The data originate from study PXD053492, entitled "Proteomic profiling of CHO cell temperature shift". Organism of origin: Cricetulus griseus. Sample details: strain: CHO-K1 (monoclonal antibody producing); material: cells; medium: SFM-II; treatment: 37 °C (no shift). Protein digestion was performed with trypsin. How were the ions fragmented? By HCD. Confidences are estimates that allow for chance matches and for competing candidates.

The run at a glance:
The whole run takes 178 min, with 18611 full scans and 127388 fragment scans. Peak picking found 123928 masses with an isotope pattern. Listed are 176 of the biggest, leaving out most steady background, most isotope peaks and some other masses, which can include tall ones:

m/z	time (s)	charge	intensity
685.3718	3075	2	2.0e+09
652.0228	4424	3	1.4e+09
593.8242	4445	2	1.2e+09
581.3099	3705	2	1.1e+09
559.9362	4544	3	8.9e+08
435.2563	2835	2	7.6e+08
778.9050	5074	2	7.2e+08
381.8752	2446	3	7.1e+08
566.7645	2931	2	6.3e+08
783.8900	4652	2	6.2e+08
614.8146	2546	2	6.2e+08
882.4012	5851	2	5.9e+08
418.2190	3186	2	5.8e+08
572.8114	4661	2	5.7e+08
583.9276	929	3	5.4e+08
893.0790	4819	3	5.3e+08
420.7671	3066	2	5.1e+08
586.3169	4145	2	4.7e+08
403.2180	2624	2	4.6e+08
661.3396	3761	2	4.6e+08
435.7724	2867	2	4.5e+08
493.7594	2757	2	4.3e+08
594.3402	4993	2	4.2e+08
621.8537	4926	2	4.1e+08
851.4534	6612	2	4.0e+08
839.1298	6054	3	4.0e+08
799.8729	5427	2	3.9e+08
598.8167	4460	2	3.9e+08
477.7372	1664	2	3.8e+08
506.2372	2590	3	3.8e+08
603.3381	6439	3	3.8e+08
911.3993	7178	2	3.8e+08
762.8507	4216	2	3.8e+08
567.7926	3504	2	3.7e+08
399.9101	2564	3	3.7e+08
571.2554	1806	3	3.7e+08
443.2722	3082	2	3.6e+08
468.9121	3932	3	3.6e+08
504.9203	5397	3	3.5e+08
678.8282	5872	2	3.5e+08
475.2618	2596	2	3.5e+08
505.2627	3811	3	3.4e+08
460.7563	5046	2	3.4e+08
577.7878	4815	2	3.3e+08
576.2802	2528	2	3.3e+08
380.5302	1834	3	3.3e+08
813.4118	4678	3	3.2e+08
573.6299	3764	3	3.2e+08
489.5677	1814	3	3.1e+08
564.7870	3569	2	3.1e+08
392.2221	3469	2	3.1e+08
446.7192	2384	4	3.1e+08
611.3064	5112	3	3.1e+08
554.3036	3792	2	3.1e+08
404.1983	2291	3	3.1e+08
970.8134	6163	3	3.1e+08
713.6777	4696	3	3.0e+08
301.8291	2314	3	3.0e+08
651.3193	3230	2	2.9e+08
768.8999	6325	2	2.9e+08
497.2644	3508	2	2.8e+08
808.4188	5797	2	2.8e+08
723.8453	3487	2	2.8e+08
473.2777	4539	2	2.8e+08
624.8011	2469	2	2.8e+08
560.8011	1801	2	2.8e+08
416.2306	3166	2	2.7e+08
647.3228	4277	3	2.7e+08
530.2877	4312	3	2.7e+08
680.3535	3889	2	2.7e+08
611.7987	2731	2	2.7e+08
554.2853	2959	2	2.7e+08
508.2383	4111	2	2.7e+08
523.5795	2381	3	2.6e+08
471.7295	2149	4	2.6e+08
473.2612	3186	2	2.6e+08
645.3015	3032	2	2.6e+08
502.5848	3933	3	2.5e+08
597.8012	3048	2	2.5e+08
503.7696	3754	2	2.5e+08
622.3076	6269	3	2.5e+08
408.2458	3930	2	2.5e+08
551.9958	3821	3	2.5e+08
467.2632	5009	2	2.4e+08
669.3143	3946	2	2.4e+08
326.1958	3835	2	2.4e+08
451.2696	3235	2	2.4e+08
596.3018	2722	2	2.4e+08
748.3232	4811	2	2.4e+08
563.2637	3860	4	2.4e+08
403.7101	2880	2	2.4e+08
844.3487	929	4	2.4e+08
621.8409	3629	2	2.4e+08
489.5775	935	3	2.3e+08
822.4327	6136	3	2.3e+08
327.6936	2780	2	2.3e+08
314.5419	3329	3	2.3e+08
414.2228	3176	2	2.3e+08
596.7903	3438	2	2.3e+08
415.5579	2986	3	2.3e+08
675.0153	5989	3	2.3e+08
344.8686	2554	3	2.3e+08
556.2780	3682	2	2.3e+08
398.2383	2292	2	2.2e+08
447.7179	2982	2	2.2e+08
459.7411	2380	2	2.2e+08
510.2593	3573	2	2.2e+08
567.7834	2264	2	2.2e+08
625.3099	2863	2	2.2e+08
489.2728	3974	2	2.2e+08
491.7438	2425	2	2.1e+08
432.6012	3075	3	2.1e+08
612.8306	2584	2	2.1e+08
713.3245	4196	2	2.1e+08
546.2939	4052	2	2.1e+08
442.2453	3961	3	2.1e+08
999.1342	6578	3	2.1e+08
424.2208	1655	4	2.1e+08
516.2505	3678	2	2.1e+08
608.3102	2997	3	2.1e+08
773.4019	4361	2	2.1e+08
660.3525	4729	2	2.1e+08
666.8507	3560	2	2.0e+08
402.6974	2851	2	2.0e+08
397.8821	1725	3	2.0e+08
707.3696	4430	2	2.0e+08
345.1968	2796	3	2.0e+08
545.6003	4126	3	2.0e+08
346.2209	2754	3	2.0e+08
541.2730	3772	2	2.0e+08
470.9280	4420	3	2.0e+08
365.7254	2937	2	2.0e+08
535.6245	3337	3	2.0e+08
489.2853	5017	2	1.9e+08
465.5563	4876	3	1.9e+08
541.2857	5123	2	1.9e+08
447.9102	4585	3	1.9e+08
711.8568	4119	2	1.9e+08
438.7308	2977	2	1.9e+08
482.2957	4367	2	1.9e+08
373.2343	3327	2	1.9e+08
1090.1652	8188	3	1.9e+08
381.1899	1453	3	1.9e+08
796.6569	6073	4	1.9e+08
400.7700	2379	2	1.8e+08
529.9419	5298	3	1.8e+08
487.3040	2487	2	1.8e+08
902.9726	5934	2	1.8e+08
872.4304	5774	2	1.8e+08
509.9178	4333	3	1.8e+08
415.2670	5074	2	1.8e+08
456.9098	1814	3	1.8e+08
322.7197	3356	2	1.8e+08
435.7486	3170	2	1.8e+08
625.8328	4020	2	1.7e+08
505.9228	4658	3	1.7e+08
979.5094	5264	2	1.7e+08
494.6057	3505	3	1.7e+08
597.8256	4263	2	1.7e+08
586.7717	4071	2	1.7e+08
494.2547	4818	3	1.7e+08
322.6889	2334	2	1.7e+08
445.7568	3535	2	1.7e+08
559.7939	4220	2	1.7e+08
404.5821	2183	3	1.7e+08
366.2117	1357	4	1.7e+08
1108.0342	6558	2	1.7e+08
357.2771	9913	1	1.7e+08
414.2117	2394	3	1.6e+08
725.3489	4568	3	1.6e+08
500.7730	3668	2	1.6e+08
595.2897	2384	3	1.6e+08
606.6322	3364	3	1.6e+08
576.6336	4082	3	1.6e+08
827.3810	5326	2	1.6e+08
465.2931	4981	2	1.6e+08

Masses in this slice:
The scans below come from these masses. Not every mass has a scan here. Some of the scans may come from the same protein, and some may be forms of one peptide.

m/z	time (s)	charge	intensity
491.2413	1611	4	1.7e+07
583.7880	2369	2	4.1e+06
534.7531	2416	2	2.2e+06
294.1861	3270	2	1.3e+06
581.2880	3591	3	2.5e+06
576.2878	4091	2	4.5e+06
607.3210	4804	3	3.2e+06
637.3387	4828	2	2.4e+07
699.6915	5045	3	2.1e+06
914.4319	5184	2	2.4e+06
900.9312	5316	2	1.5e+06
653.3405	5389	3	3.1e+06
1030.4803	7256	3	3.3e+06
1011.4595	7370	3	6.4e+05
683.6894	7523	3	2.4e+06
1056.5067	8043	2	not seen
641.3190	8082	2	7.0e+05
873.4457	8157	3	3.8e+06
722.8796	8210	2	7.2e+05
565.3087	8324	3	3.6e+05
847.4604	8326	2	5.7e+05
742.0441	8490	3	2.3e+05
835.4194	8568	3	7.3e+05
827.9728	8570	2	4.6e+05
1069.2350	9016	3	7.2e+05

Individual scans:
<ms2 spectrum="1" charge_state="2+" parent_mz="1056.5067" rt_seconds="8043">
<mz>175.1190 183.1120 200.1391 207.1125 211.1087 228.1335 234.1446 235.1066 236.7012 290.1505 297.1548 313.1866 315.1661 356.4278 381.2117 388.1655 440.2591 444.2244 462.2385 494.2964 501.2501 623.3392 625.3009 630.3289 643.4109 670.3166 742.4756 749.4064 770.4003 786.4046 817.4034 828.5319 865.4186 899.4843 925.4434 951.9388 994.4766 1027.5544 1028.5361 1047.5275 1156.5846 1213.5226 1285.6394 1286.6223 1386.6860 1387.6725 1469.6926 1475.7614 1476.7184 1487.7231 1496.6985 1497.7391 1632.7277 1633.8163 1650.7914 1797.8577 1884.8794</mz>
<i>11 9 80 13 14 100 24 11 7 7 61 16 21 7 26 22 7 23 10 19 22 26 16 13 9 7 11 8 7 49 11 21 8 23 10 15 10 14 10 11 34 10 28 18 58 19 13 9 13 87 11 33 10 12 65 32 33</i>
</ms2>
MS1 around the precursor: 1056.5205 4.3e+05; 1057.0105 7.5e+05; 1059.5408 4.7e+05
Proposed peptide: NLSFYTTEEQIYELFSK (prob. 0.99)
Fragment ions: 234.1446 = y2 | 381.2117 = y3 | 494.2964 = y4 | 623.3392 = y5 | 786.4046 = y6 | 899.4843 = y7 | 1027.5544 = y8 | 1156.5846 = y9 | 1285.6394 = y10 | 1386.6860 = y11 | 1487.7231 = y12 | 1650.7914 = y13 | 1797.8577 = y14 | 1884.8794 = y15 | 228.1335 = b2 | 315.1661 = b3 | 462.2385 = b4 | 625.3009 = b5 | 1213.5226 = b10 | 1469.6926 = y12-H2O | 211.1087 = b2-NH3 | 297.1548 = b3-H2O | 444.2244 = b4-H2O | 200.1391 = a2 | 207.1125 = internal SF-CO | 235.1066 = internal SF

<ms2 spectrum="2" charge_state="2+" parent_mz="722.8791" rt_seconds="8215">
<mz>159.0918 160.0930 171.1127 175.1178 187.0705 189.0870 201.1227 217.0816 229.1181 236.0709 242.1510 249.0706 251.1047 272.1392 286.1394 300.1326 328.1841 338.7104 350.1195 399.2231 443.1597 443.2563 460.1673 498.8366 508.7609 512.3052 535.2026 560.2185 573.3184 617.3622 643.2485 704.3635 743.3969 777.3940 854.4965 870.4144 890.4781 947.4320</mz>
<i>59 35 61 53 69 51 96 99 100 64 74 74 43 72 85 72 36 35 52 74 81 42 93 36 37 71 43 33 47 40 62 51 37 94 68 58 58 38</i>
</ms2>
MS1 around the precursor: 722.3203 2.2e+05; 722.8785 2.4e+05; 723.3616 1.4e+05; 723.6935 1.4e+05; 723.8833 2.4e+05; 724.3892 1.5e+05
Proposed peptide: VADILTQLLQTDD (prob. 0.99)
Fragment ions: 249.0706 = y2 | 350.1195 = y3 | 171.1127 = b2 | 286.1394 = b3 | 399.2231 = b4 | 512.3052 = b5 | 854.4965 = b8 | 460.1673 = y4-H2O

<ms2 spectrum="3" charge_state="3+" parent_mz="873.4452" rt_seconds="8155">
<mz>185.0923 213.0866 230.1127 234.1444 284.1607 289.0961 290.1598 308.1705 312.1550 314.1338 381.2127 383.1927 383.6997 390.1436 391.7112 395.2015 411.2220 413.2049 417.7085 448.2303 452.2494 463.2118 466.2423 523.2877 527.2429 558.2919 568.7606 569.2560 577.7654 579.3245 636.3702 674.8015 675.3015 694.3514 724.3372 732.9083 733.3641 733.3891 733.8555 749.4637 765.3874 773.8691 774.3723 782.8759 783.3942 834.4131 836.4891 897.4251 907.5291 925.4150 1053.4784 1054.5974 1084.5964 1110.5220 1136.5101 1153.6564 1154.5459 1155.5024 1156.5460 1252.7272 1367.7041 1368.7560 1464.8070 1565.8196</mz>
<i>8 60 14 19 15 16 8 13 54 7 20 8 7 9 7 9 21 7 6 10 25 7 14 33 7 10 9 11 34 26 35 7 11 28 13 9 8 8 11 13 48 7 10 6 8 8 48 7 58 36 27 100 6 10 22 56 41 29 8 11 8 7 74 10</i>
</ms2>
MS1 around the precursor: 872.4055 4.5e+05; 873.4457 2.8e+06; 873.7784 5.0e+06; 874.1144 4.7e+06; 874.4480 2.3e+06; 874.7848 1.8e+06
Proposed peptide: GIHSAIDAC(cam)QTPDVVFASILAAFSK (prob. 0.99)
Fragment ions: 234.1444 = y2 | 381.2127 = y3 | 452.2494 = y4 | 523.2877 = y5 | 636.3702 = y6 | 749.4637 = y7 | 836.4891 = y8 | 907.5291 = y9 | 1054.5974 = y10 | 1153.6564 = y11 | 1252.7272 = y12 | 1464.8070 = y14 | 732.9083 = y14++ | 308.1705 = b3 | 395.2015 = b4 | 466.2423 = b5 | 579.3245 = b6 | 694.3514 = b7 | 765.3874 = b8 | 383.1927 = b8++ | 925.4150 = b9 | 463.2118 = b9++ | 1053.4784 = b10 | 527.2429 = b10++ | 577.7654 = b11++ | 782.8759 = b15++ | 290.1598 = b3-H2O | 448.2303 = b5-H2O | 1136.5101 = b11-H2O | 568.7606 = b11-H2O++ | 569.2560 = b11-NH3++ | 674.8015 = b13-H2O++ | 675.3015 = b13-NH3++ | 724.3372 = b14-H2O++ | 773.8691 = b15-H2O++ | 897.4251 = a9 | 185.0923 = internal PD-CO | 213.0866 = internal PD | 230.1127 = internal QT | 289.0961 = internal C(cam)Q | 312.1550 = internal PDV | 314.1338 = internal TPD | 390.1436 = internal C(cam)QT | 411.2220 = internal PDVV | 413.2049 = internal TPDV | 558.2919 = internal PDVVF | 774.3723 = b15-H2O++ isotope

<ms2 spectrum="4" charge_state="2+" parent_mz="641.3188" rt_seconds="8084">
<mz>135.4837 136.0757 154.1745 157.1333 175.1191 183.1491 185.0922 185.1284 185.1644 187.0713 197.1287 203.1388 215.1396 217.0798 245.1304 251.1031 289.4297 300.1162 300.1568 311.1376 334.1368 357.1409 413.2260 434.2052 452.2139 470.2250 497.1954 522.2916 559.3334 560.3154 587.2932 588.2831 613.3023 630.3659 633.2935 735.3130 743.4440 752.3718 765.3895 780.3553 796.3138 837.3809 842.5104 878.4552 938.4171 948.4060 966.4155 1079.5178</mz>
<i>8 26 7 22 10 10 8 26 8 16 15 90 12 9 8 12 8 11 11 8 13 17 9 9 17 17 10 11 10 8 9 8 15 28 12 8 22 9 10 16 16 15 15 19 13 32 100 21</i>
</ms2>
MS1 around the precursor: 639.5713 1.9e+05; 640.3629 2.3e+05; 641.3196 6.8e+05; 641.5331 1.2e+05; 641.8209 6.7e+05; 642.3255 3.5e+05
Proposed peptide: LGPSDYFGEIAL (prob. 0.99)
Fragment ions: 203.1388 = y2 | 470.2250 = b5 | 633.2935 = b6 | 780.3553 = b7 | 837.3809 = b8 | 966.4155 = b9 | 1079.5178 = b10 | 185.1284 = y2-H2O | 452.2139 = b5-H2O | 948.4060 = b9-H2O | 185.0922 = internal PS | 187.0713 = internal GE | 300.1568 = internal GEI | 311.1376 = internal YF | 357.1409 = internal GPSD | 136.0757 = imm. Y

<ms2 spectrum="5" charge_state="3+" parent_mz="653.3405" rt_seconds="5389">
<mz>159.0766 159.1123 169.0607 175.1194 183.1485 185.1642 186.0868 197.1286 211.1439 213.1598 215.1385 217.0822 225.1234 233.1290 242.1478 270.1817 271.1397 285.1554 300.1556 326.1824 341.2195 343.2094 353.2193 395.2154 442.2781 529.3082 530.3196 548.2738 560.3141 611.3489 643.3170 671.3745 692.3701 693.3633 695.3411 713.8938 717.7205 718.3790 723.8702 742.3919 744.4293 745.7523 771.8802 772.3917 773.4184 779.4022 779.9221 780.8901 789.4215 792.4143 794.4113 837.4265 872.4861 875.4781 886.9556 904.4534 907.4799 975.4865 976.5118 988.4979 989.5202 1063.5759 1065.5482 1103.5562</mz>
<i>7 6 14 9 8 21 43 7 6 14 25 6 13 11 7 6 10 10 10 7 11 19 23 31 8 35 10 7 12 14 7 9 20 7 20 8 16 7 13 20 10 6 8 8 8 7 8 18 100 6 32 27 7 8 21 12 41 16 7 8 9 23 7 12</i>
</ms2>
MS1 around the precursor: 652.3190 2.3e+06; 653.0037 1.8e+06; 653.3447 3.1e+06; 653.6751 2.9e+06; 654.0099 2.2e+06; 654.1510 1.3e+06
Proposed peptide: LVQAAQMLQADPYSVPAR (prob. 0.99)
Fragment ions: 175.1194 = y1 | 343.2094 = y3 | 442.2781 = y4 | 529.3082 = y5 | 692.3701 = y6 | 789.4215 = y7 | 395.2154 = y7++ | 904.4534 = y8 | 975.4865 = y9 | 1103.5562 = y10 | 213.1598 = b2 | 341.2195 = b3 | 611.3489 = b6 | 742.3919 = b7 | 326.1824 = y3-NH3 | 772.3917 = y7-NH3 | 185.1642 = a2 | 271.1397 = internal QAA

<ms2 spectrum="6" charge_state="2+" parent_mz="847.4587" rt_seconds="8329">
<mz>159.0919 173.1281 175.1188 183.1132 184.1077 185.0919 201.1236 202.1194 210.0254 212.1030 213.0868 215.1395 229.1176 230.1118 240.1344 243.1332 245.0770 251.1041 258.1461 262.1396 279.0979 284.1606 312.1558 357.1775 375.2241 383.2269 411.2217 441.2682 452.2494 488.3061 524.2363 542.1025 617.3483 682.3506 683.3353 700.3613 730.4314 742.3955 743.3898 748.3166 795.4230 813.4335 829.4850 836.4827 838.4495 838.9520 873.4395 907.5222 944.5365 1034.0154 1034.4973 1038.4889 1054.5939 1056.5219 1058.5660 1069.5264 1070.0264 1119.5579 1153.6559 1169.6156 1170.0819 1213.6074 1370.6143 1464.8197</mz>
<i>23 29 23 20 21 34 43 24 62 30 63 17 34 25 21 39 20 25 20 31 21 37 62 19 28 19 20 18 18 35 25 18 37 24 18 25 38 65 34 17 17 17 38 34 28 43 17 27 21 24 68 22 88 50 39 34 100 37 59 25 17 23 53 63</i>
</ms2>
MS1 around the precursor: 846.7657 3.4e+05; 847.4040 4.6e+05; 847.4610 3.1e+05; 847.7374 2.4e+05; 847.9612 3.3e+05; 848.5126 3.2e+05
Against scan 3, the neutral mass is about 924.41 Da lighter. Recurring here: that scan's y4, y8, y9, y10, y11 and y14.
Proposed peptide: QTPDVVFASILAAFSK (prob. 0.90)
Fragment ions: 452.2494 = y4 | 836.4827 = y8 | 907.5222 = y9 | 1054.5939 = y10 | 1153.6559 = y11 | 1464.8197 = y14 | 230.1118 = b2 | 1058.5660 = b10 | 212.1030 = b2-H2O | 213.0868 = b2-NH3 | 524.2363 = b5-NH3 | 202.1194 = a2 | 838.4495 = precursor-H2O++ | 838.9520 = precursor-NH3++ | 312.1558 = internal PDV | 411.2217 = internal PDVV

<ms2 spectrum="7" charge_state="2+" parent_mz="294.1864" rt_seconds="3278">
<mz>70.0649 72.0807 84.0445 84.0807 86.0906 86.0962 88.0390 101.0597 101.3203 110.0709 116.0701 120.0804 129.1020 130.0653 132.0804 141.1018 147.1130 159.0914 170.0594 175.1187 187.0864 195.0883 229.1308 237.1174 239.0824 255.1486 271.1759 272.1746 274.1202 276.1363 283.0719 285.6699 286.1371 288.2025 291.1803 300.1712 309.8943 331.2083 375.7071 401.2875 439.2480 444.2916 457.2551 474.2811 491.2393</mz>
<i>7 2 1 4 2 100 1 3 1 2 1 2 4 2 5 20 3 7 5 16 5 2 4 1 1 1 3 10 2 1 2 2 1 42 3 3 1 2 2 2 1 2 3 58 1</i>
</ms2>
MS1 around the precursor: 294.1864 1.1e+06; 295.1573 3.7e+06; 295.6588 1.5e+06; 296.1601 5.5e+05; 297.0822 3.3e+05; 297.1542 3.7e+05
Proposed peptide: no confident match

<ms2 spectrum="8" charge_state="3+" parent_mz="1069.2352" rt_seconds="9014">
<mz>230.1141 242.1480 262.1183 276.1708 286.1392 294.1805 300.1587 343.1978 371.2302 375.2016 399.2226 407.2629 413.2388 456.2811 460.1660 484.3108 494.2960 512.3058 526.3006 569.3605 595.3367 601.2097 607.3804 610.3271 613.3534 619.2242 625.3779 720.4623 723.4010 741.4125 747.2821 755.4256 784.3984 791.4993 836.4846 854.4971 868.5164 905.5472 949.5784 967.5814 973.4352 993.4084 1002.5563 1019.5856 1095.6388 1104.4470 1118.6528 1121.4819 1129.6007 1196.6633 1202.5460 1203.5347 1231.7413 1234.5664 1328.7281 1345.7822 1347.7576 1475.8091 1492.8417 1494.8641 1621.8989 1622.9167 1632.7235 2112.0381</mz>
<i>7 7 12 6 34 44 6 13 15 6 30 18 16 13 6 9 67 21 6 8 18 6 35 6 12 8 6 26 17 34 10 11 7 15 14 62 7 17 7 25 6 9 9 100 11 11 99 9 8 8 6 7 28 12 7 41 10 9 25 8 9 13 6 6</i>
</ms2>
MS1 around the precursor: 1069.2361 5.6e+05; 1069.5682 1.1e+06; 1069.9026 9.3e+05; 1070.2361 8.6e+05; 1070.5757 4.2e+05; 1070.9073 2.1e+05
Relative to scan 2, the neutral mass is about 1760.94 Da heavier. Recurring here: that scan's b3, b4, b5 and b8.
Proposed peptide: VADILTQLLQTDDSAEFNLVNNALLSIFK (prob. 0.99)
Fragment ions: 294.1805 = y2 | 407.2629 = y3 | 494.2960 = y4 | 607.3804 = y5 | 720.4623 = y6 | 791.4993 = y7 | 905.5472 = y8 | 1019.5856 = y9 | 1118.6528 = y10 | 1231.7413 = y11 | 1345.7822 = y12 | 1492.8417 = y13 | 1621.8989 = y14 | 286.1392 = b3 | 399.2226 = b4 | 512.3058 = b5 | 613.3534 = b6 | 741.4125 = b7 | 854.4971 = b8 | 967.5814 = b9 | 1095.6388 = b10 | 276.1708 = y2-H2O | 1002.5563 = y9-NH3 | 1475.8091 = y13-NH3 | 723.4010 = b7-H2O | 836.4846 = b8-H2O | 949.5784 = b9-H2O | 371.2302 = a4 | 484.3108 = a5 | 230.1141 = internal TQ | 242.1480 = internal QL | 262.1183 = internal FN | 343.1978 = internal LTQ | 375.2016 = internal FNL | 413.2388 = internal ADIL | 456.2811 = internal ILTQ | 460.1660 = internal QTDD

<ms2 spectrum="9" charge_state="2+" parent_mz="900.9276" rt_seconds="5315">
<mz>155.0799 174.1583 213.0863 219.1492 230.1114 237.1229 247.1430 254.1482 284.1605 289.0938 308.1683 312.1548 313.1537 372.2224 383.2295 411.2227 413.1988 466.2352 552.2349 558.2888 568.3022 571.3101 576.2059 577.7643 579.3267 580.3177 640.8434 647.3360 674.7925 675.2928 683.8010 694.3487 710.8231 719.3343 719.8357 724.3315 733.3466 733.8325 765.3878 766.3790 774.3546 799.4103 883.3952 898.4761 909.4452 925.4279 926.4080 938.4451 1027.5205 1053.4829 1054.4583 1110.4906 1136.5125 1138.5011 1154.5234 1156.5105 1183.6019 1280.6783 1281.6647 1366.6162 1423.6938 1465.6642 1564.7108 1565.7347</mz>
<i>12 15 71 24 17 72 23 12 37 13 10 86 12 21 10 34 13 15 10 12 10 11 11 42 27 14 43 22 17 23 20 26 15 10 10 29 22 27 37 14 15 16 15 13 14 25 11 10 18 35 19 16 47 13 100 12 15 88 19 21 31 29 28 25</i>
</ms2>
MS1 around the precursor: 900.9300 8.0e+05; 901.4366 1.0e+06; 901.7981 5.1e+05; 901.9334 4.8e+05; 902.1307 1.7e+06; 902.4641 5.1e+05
Relative to scan 3, the neutral mass is about 817.47 Da lighter. Shared peaks include that scan's b3, b5, b6, b7, b8, b9, b10 and b11++. Shifted by that mass: that scan's y10 to 237.1229 (y2 here), y14 to 647.3360 (y6 here).
Proposed peptide: GIHSAIDAC(cam)QTPDVVFA (prob. 0.99)
Fragment ions: 237.1229 = y2 | 647.3360 = y6 | 308.1683 = b3 | 466.2352 = b5 | 579.3267 = b6 | 694.3487 = b7 | 765.3878 = b8 | 925.4279 = b9 | 1053.4829 = b10 | 1154.5234 = b11 | 577.7643 = b11++ | 1366.6162 = b13 | 683.8010 = b13++ | 1465.6642 = b14 | 733.3466 = b14++ | 1136.5125 = b11-H2O | 674.7925 = b13-H2O++ | 675.2928 = b13-NH3++ | 724.3315 = b14-H2O++ | 774.3546 = b15-NH3++ | 213.0863 = internal PD | 219.1492 = internal VF-CO | 230.1114 = internal QT | 247.1430 = internal VF | 289.0938 = internal C(cam)Q | 312.1548 = internal PDV | 411.2227 = internal PDVV | 413.1988 = internal TPDV | 558.2888 = internal PDVVF

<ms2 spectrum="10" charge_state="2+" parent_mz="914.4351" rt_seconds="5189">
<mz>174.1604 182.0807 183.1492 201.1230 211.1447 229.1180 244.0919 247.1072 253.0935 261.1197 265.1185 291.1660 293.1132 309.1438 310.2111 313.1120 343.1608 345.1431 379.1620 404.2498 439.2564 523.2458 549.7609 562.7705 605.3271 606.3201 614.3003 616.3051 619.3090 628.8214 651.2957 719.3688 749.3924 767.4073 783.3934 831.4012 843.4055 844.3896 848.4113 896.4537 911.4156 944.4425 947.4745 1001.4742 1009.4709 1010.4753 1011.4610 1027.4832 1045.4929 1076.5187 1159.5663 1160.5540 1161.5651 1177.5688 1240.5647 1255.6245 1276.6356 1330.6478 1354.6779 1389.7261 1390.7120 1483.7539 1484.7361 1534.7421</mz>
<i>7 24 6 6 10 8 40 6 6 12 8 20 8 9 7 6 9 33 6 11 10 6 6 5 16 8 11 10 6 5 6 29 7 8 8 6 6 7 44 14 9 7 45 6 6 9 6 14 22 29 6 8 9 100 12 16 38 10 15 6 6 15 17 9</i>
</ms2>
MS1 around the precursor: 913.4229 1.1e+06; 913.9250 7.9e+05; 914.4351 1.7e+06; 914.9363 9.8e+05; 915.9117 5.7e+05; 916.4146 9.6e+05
Proposed peptide: LEAYHTQTTPLVEYY (prob. 0.99)
Fragment ions: 182.0807 = y1 | 345.1431 = y2 | 783.3934 = y6 | 614.3003 = b5 | 843.4055 = b7 | 944.4425 = b8 | 1045.4929 = b9 | 523.2458 = b9++ | 1255.6245 = b11 | 1354.6779 = b12 | 1483.7539 = b13 | 1027.4832 = b9-H2O | 562.7705 = b10-H2O++ | 619.3090 = b11-H2O++ | 310.2111 = internal PLV | 439.2564 = internal PLVE

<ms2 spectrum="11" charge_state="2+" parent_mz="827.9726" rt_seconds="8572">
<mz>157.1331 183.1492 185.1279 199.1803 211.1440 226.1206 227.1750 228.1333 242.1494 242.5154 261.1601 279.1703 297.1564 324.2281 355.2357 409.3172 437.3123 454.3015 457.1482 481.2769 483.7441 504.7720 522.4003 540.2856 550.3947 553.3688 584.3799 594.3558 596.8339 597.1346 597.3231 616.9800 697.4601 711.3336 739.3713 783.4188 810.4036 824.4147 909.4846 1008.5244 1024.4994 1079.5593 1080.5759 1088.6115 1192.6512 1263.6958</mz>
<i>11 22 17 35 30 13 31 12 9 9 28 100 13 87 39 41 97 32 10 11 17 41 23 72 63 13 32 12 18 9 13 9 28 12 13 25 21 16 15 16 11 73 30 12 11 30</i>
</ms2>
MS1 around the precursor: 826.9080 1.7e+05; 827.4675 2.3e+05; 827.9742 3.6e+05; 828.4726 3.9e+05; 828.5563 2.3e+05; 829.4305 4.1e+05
Proposed peptide: LLQVVDDPQALAIFL (prob. 0.99)
Fragment ions: 279.1703 = y2 | 227.1750 = b2 | 355.2357 = b3 | 454.3015 = b4 | 553.3688 = b5 | 783.4188 = b7 | 1008.5244 = b9 | 1079.5593 = b10 | 1192.6512 = b11 | 1263.6958 = b12 | 261.1601 = y2-H2O | 199.1803 = a2 | 297.1564 = internal PQA | 481.2769 = internal PQALA | 594.3558 = internal PQALAI

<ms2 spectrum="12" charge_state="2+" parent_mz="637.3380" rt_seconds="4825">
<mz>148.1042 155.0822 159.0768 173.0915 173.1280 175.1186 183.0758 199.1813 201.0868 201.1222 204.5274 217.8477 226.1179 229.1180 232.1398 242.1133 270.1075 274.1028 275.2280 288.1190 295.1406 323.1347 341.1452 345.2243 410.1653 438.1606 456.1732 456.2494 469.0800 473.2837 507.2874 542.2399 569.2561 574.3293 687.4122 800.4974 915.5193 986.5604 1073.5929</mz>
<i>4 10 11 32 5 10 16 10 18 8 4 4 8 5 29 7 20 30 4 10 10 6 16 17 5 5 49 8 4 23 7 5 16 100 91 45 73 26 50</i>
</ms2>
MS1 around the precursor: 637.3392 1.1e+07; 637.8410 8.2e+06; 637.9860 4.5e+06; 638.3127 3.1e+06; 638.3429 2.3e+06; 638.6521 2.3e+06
Proposed peptide: EASADLLTQIGR (prob. 0.99)
Fragment ions: 175.1186 = y1 | 232.1398 = y2 | 345.2243 = y3 | 473.2837 = y4 | 574.3293 = y5 | 687.4122 = y6 | 800.4974 = y7 | 915.5193 = y8 | 986.5604 = y9 | 1073.5929 = y10 | 201.0868 = b2 | 288.1190 = b3 | 183.0758 = b2-H2O | 270.1075 = b3-H2O | 341.1452 = b4-H2O | 456.1732 = b5-H2O | 569.2561 = b6-H2O | 173.0915 = a2 | 159.0768 = internal AS | 201.1222 = internal DL-CO | 229.1180 = internal DL | 274.1028 = internal SAD

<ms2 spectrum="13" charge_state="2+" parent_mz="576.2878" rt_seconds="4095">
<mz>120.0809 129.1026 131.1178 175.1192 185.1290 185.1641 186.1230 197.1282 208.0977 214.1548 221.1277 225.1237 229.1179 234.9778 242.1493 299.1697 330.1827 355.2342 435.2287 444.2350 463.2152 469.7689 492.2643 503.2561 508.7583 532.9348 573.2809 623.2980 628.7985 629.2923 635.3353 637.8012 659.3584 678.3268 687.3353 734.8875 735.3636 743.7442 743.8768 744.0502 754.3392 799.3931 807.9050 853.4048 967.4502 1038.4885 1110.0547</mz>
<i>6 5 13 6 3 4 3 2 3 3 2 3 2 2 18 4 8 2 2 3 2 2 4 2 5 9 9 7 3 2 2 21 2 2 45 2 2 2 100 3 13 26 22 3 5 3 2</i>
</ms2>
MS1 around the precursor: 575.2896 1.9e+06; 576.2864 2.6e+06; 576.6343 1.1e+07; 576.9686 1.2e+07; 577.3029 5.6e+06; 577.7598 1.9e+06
Proposed peptide: LANVMMGPYR (prob. 0.90)
Fragment ions: 175.1192 = y1 | 623.2980 = y5 | 754.3392 = y6 | 853.4048 = y7 | 967.4502 = y8 | 1038.4885 = y9 | 185.1290 = b2 | 299.1697 = b3

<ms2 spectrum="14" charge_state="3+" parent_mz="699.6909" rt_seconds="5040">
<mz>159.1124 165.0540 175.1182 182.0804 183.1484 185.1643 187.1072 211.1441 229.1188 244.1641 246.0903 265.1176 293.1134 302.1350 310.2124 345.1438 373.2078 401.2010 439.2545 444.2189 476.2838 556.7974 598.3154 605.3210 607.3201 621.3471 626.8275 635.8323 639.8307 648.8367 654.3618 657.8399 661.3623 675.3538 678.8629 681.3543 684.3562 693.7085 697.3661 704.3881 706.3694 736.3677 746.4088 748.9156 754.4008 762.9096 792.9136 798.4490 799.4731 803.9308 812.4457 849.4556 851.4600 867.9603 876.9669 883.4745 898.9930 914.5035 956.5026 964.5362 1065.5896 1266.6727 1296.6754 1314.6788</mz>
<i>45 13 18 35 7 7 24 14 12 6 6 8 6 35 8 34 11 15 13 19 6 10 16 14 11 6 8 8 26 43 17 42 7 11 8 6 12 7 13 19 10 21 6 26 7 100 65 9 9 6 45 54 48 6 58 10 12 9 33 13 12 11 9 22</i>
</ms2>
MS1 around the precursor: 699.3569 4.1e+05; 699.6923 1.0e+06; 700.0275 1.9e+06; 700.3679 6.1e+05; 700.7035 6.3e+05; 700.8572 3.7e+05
Against scan 10, the neutral mass is about 269.20 Da heavier. Recurring here: that scan's y1 and y2. Moved by the same mass, divided by the ion's charge: that scan's b9 to 1314.6788 (b11 here), b9++ to 657.8399 (b11++ here).
Proposed peptide: IRLEAYHTQTTPLVEYY (prob. 0.99)
Fragment ions: 182.0804 = y1 | 345.1438 = y2 | 746.4088 = b6 | 883.4745 = b7 | 556.7974 = b9++ | 607.3201 = b10++ | 1314.6788 = b11 | 657.8399 = b11++ | 706.3694 = b12++ | 762.9096 = b13++ | 812.4457 = b14++ | 876.9669 = b15++ | 598.3154 = b10-H2O++ | 1296.6754 = b11-H2O | 648.8367 = b11-H2O++ | 697.3661 = b12-H2O++ | 754.4008 = b13-NH3++ | 803.9308 = b14-NH3++ | 867.9603 = b15-H2O++ | 310.2124 = internal PLV | 439.2545 = internal PLVE

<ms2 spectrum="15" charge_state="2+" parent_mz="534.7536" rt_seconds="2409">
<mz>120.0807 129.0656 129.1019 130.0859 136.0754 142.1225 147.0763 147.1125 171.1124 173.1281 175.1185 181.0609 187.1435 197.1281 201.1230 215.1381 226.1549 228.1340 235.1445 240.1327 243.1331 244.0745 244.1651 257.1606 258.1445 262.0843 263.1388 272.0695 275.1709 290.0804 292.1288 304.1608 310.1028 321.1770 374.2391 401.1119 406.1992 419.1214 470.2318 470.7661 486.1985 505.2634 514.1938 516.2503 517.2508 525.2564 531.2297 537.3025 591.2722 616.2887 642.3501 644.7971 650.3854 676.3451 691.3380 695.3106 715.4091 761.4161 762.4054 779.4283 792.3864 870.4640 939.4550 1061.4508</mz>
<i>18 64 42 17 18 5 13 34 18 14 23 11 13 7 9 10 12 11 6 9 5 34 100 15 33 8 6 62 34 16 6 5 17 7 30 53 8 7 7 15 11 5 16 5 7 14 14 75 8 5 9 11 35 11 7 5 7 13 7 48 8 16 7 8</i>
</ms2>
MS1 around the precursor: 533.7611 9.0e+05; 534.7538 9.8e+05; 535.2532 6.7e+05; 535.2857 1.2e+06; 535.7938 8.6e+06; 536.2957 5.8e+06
Proposed peptide: EC(cam)EIYVQK (prob. 0.99)
Fragment ions: 147.1125 = y1 | 275.1709 = y2 | 374.2391 = y3 | 537.3025 = y4 | 650.3854 = y5 | 779.4283 = y6 | 939.4550 = y7 | 470.2318 = y7++ | 290.0804 = b2 | 419.1214 = b3 | 129.1019 = y1-H2O | 130.0859 = y1-NH3 | 257.1606 = y2-H2O | 258.1445 = y2-NH3 | 761.4161 = y6-H2O | 762.4054 = y6-NH3 | 272.0695 = b2-H2O | 401.1119 = b3-H2O | 514.1938 = b4-H2O | 262.0843 = a2 | 215.1381 = internal EI-CO | 228.1340 = internal VQ | 235.1445 = internal YV-CO | 243.1331 = internal EI | 263.1388 = internal YV | 406.1992 = internal EIY | 505.2634 = internal EIYV | 136.0754 = imm. Y

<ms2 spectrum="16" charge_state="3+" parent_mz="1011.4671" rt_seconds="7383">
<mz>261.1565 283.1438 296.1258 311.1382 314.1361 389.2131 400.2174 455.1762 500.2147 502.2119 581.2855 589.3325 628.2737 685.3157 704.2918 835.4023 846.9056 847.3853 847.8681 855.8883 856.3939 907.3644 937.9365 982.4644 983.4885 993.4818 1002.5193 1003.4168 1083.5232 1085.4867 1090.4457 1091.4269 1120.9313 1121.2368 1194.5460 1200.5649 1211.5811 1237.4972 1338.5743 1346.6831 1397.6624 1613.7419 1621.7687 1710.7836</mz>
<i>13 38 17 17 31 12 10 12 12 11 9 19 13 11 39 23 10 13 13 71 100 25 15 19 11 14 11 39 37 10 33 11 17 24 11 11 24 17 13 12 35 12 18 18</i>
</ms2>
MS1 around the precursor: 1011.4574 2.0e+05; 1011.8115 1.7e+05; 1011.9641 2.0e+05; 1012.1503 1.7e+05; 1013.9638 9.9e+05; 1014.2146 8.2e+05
Proposed peptide: QQLVELVAEQADLEQTFSPSDPDCVDR (prob. 0.60)
Fragment ions: 389.2131 = y3 | 704.2918 = y6 | 1003.4168 = y9 | 502.2119 = y9++ | 1090.4457 = y10 | 1237.4972 = y11 | 1338.5743 = y12 | 581.2855 = b5-NH3

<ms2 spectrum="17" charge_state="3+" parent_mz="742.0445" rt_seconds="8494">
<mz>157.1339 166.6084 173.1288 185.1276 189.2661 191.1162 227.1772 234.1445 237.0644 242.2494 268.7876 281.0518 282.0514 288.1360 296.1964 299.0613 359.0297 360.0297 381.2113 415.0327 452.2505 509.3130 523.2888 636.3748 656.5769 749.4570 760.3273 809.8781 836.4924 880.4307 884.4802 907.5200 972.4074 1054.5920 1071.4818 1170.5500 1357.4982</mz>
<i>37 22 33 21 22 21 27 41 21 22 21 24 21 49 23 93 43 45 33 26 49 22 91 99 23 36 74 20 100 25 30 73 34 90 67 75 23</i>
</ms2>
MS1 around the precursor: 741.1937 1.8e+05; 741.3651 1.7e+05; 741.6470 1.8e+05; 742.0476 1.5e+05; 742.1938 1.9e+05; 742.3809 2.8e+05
Against scan 3, this peptide measures about 394.20 Da lighter. The peaks in common include scan 3's y3, y4, y5, y6, y7, y8, y9 and y10. Shifted by that mass: scan 3's b6 to 185.1276 (b2 here).
Proposed peptide: AIDAC(cam)QTPDVVFASILAAFSK (prob. 0.99)
Fragment ions: 234.1445 = y2 | 381.2113 = y3 | 452.2505 = y4 | 523.2888 = y5 | 636.3748 = y6 | 749.4570 = y7 | 836.4924 = y8 | 907.5200 = y9 | 1054.5920 = y10 | 185.1276 = b2 | 760.3273 = b7 | 972.4074 = b9 | 1071.4818 = b10 | 1170.5500 = b11 | 157.1339 = a2 | 227.1772 = internal IL

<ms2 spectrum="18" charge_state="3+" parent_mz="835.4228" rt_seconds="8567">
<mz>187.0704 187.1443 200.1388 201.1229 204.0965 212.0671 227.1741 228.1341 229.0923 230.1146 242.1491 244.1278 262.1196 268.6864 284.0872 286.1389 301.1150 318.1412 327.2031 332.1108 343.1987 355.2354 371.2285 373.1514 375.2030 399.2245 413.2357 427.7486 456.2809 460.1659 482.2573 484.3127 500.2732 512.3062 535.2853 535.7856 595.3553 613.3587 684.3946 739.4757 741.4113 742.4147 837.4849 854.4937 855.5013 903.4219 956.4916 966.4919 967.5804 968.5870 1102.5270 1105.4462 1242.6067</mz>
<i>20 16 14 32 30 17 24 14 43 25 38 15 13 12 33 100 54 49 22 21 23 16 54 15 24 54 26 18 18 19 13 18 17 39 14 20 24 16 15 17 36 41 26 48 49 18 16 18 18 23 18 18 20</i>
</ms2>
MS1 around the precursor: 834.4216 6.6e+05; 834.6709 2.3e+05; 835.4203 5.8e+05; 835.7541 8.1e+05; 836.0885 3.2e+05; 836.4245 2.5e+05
Against scan 8, the neutral mass is about 701.44 Da lighter. The peaks in common include that scan's b3, b4, b5, b6, b7, b8 and b9. Moved by the same mass: that scan's y9 to 318.1412 (y3 here).
Proposed peptide: VADILTQLLQTDDSAEFNLVNNA (prob. 0.90)
Fragment ions: 204.0965 = y2 | 318.1412 = y3 | 286.1389 = b3 | 399.2245 = b4 | 512.3062 = b5 | 613.3587 = b6 | 741.4113 = b7 | 854.4937 = b8 | 967.5804 = b9 | 187.0704 = y2-NH3 | 301.1150 = y3-NH3 | 903.4219 = y8-NH3 | 371.2285 = a4 | 484.3127 = a5 | 327.2031 = internal NLV | 332.1108 = internal TDD | 343.1987 = internal LTQ | 355.2354 = internal QLL | 375.2030 = internal FNL | 413.2357 = internal ADIL | 456.2809 = internal ILTQ | 460.1659 = internal QTDD | 855.5013 = b8 isotope

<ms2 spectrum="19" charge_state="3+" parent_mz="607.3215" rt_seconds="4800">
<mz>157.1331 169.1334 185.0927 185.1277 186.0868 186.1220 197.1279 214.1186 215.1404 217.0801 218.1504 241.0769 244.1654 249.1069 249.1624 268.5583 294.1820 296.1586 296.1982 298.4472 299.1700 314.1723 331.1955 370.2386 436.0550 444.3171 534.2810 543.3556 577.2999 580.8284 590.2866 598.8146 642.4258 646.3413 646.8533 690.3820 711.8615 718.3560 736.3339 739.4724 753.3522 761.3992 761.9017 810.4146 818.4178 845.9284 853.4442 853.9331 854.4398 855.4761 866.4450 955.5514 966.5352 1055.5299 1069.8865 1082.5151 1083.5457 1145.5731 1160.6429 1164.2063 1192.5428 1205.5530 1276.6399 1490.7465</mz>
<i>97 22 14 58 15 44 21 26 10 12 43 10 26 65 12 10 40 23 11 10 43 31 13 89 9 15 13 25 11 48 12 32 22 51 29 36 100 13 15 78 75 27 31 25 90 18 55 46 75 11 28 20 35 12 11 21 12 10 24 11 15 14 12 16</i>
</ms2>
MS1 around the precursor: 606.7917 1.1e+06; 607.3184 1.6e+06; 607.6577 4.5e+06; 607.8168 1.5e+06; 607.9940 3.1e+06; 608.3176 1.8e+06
Proposed peptide: LANVMMGPYRQDLLAK (prob. 0.99)
Fragment ions: 218.1504 = y2 | 444.3171 = y4 | 1160.6429 = y10 | 580.8284 = y10++ | 646.3413 = y11++ | 711.8615 = y12++ | 761.3992 = y13++ | 818.4178 = y14++ | 853.9331 = y15++ | 185.1277 = b2 | 299.1700 = b3 | 157.1331 = a2 | 761.9017 = y13++ isotope | 854.4398 = y15++ isotope
Likely interfering peptide: KYEQGFITDPVVLSPK/3 at m/z 607.66, with 244.1654 = y2 | 331.1955 = y3 | 739.4724 = y7 | 753.3522 = b6 | 1082.5151 = b9

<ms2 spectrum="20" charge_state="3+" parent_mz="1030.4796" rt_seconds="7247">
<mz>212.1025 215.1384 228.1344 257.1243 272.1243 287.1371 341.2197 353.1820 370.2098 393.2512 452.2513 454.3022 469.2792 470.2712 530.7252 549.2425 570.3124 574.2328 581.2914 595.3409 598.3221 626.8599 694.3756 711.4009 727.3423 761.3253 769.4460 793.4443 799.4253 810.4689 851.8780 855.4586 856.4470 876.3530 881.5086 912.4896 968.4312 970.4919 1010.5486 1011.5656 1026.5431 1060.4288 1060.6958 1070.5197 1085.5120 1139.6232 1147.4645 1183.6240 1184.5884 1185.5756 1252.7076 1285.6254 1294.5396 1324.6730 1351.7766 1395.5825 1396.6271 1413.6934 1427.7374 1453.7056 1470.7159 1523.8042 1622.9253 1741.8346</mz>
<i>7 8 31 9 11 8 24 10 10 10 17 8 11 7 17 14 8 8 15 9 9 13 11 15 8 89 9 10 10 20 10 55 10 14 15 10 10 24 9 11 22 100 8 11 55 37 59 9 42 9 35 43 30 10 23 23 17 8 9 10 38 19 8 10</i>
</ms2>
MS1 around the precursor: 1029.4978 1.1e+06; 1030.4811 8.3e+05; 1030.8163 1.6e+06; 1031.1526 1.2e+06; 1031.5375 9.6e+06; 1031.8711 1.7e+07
Proposed peptide: QQLVELVAEQADLEQTFSPSDPDC(cam)VDR (prob. 0.99)
Fragment ions: 549.2425 = y4 | 761.3253 = y6 | 876.3530 = y7 | 1060.4288 = y9 | 530.7252 = y9++ | 1147.4645 = y10 | 574.2328 = y10++ | 1294.5396 = y11 | 1395.5825 = y12 | 257.1243 = b2 | 370.2098 = b3 | 469.2792 = b4 | 598.3221 = b5 | 711.4009 = b6 | 810.4689 = b7 | 881.5086 = b8 | 1010.5486 = b9 | 1324.6730 = b12 | 353.1820 = b3-NH3 | 452.2513 = b4-NH3 | 581.2914 = b5-NH3 | 694.3756 = b6-NH3 | 793.4443 = b7-NH3 | 272.1243 = internal SPS | 341.2197 = internal QLV

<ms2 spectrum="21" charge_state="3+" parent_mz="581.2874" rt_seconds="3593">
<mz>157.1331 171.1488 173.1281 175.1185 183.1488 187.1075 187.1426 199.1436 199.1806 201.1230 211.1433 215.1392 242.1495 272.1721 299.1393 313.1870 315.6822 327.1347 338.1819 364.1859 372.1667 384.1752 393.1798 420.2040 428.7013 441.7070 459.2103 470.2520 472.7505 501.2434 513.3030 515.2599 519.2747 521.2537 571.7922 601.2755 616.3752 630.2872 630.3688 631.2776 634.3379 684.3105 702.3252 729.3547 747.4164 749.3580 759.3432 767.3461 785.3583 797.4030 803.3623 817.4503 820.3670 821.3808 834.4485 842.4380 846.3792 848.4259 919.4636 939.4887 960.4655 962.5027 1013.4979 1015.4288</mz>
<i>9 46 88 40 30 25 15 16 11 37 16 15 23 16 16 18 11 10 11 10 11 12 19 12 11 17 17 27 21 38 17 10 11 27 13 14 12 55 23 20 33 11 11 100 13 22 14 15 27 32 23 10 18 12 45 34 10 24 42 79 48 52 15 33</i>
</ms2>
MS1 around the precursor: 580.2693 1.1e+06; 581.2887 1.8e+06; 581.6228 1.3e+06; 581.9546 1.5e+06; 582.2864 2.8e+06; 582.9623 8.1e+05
Proposed peptide: AYHTQTTPLVEYYR (prob. 0.99)
Fragment ions: 175.1185 = y1 | 338.1819 = y2 | 501.2434 = y3 | 630.2872 = y4 | 729.3547 = y5 | 842.4380 = y6 | 939.4887 = y7 | 470.2520 = y7++ | 372.1667 = b3 | 601.2755 = b5 | 702.3252 = b6 | 803.3623 = b7 | 1013.4979 = b9 | 684.3105 = b6-H2O | 785.3583 = b7-H2O | 393.1798 = b7-H2O++ | 441.7070 = b8-H2O++

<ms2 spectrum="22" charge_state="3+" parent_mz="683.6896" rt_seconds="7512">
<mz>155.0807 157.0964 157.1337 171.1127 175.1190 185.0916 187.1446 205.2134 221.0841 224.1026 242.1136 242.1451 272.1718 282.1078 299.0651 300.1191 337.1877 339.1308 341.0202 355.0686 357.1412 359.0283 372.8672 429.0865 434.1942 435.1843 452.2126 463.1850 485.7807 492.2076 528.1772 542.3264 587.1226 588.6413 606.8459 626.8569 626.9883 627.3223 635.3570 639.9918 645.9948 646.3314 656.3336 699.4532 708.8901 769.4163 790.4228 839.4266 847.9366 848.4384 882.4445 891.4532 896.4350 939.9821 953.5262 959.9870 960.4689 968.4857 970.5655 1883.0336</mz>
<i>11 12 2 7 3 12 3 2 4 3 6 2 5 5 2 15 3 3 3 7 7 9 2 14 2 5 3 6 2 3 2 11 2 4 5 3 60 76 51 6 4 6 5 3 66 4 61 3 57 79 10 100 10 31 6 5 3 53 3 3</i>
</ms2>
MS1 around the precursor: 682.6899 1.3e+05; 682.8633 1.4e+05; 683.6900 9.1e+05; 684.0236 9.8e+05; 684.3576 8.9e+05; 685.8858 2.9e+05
Proposed peptide: LGPSDYFGEIALLMNRPR (prob. 0.99)
Fragment ions: 175.1190 = y1 | 272.1718 = y2 | 970.5655 = y8 | 485.7807 = y8++ | 606.8459 = y10++ | 635.3570 = y11++ | 708.8901 = y12++ | 790.4228 = y13++ | 847.9366 = y14++ | 891.4532 = y15++ | 939.9821 = y16++ | 626.9883 = y16+++ | 968.4857 = y17++ | 645.9948 = y17+++ | 171.1127 = b2 | 656.3336 = y5-NH3 | 769.4163 = y6-NH3 | 953.5262 = y8-NH3 | 839.4266 = y14-NH3++ | 882.4445 = y15-H2O++ | 959.9870 = y17-NH3++ | 452.2126 = b5-H2O | 155.0807 = internal GP | 157.0964 = internal PS-CO | 185.0916 = internal PS | 224.1026 = internal GPS-H2O | 242.1136 = internal GPS | 282.1078 = internal PSD-H2O | 300.1191 = internal PSD | 357.1412 = internal GPSD | 463.1850 = internal PSDY | 627.3223 = y16+++ isotope | 646.3314 = y17+++ isotope | 848.4384 = y14++ isotope

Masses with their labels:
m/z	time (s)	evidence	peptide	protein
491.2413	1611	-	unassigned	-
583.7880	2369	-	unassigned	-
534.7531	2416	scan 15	EC(cam)EIYVQK	Prkar1a
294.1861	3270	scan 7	unassigned	-
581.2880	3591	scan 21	AYHTQTTPLVEYYR	Ak2
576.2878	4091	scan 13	LANVMMGPYR	Vcl
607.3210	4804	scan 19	LANVMMGPYRQDLLAK	Vcl
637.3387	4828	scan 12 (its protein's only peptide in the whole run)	EASADLLTQIGR	Tmem109 (rests on one peptide)
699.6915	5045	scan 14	IRLEAYHTQTTPLVEYY	Ak2
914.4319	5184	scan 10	LEAYHTQTTPLVEYY	Ak2
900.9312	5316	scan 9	GIHSAIDAC(cam)QTPDVVFA	Ak2
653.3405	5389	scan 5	LVQAAQMLQADPYSVPAR	Vcl
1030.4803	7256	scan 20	QQLVELVAEQADLEQTFSPSDPDC(cam)VDR	Api5
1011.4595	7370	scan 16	QQLVELVAEQADLEQTFSPSDPDCVDR (uncertain)	Api5, if the peptide is right
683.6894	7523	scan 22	LGPSDYFGEIALLMNRPR	Prkar1a
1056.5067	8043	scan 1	NLSFYTTEEQIYELFSK	Ncbp2
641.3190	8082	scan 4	LGPSDYFGEIAL	Prkar1a
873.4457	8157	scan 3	GIHSAIDAC(cam)QTPDVVFASILAAFSK	Ak2
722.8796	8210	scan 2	VADILTQLLQTDD	Api5
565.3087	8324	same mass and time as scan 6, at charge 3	QTPDVVFASILAAFSK	Ak2
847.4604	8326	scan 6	QTPDVVFASILAAFSK	Ak2
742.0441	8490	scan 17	AIDAC(cam)QTPDVVFASILAAFSK	Ak2
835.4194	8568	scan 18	VADILTQLLQTDDSAEFNLVNNA	Api5
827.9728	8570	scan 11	LLQVVDDPQALAIFL	Grwd1
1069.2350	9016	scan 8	VADILTQLLQTDDSAEFNLVNNALLSIFK	Api5

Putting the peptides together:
- Scans 2, 8, 18 and 20: 4 peptides of Apoptosis inhibitor 5 (Api5, A0A9J7G9F8). These scans cover residues 98-126 and 211-237 of its 524 residues. Scan 16 may belong here too.
- Scans 3, 6, 9, 10, 14, 17 and 21: 7 peptides of Adenylate kinase 2, mitochondrial (Ak2, A0A9J7FF76). These scans cover residues 185-202 and 205-229 of its 239 residues.
- Scans 4, 15 and 22: 3 peptides of cAMP-dependent protein kinase type I-alpha regulatory subunit (Prkar1a, G3H853). These scans cover residues 17-24 and 318-335 of its 381 residues.
- Scans 5, 13 and 19: 3 peptides of Vinculin (Vcl, A0A8C2MQX8). These scans cover residues 88-105 and 529-544 of its 1134 residues.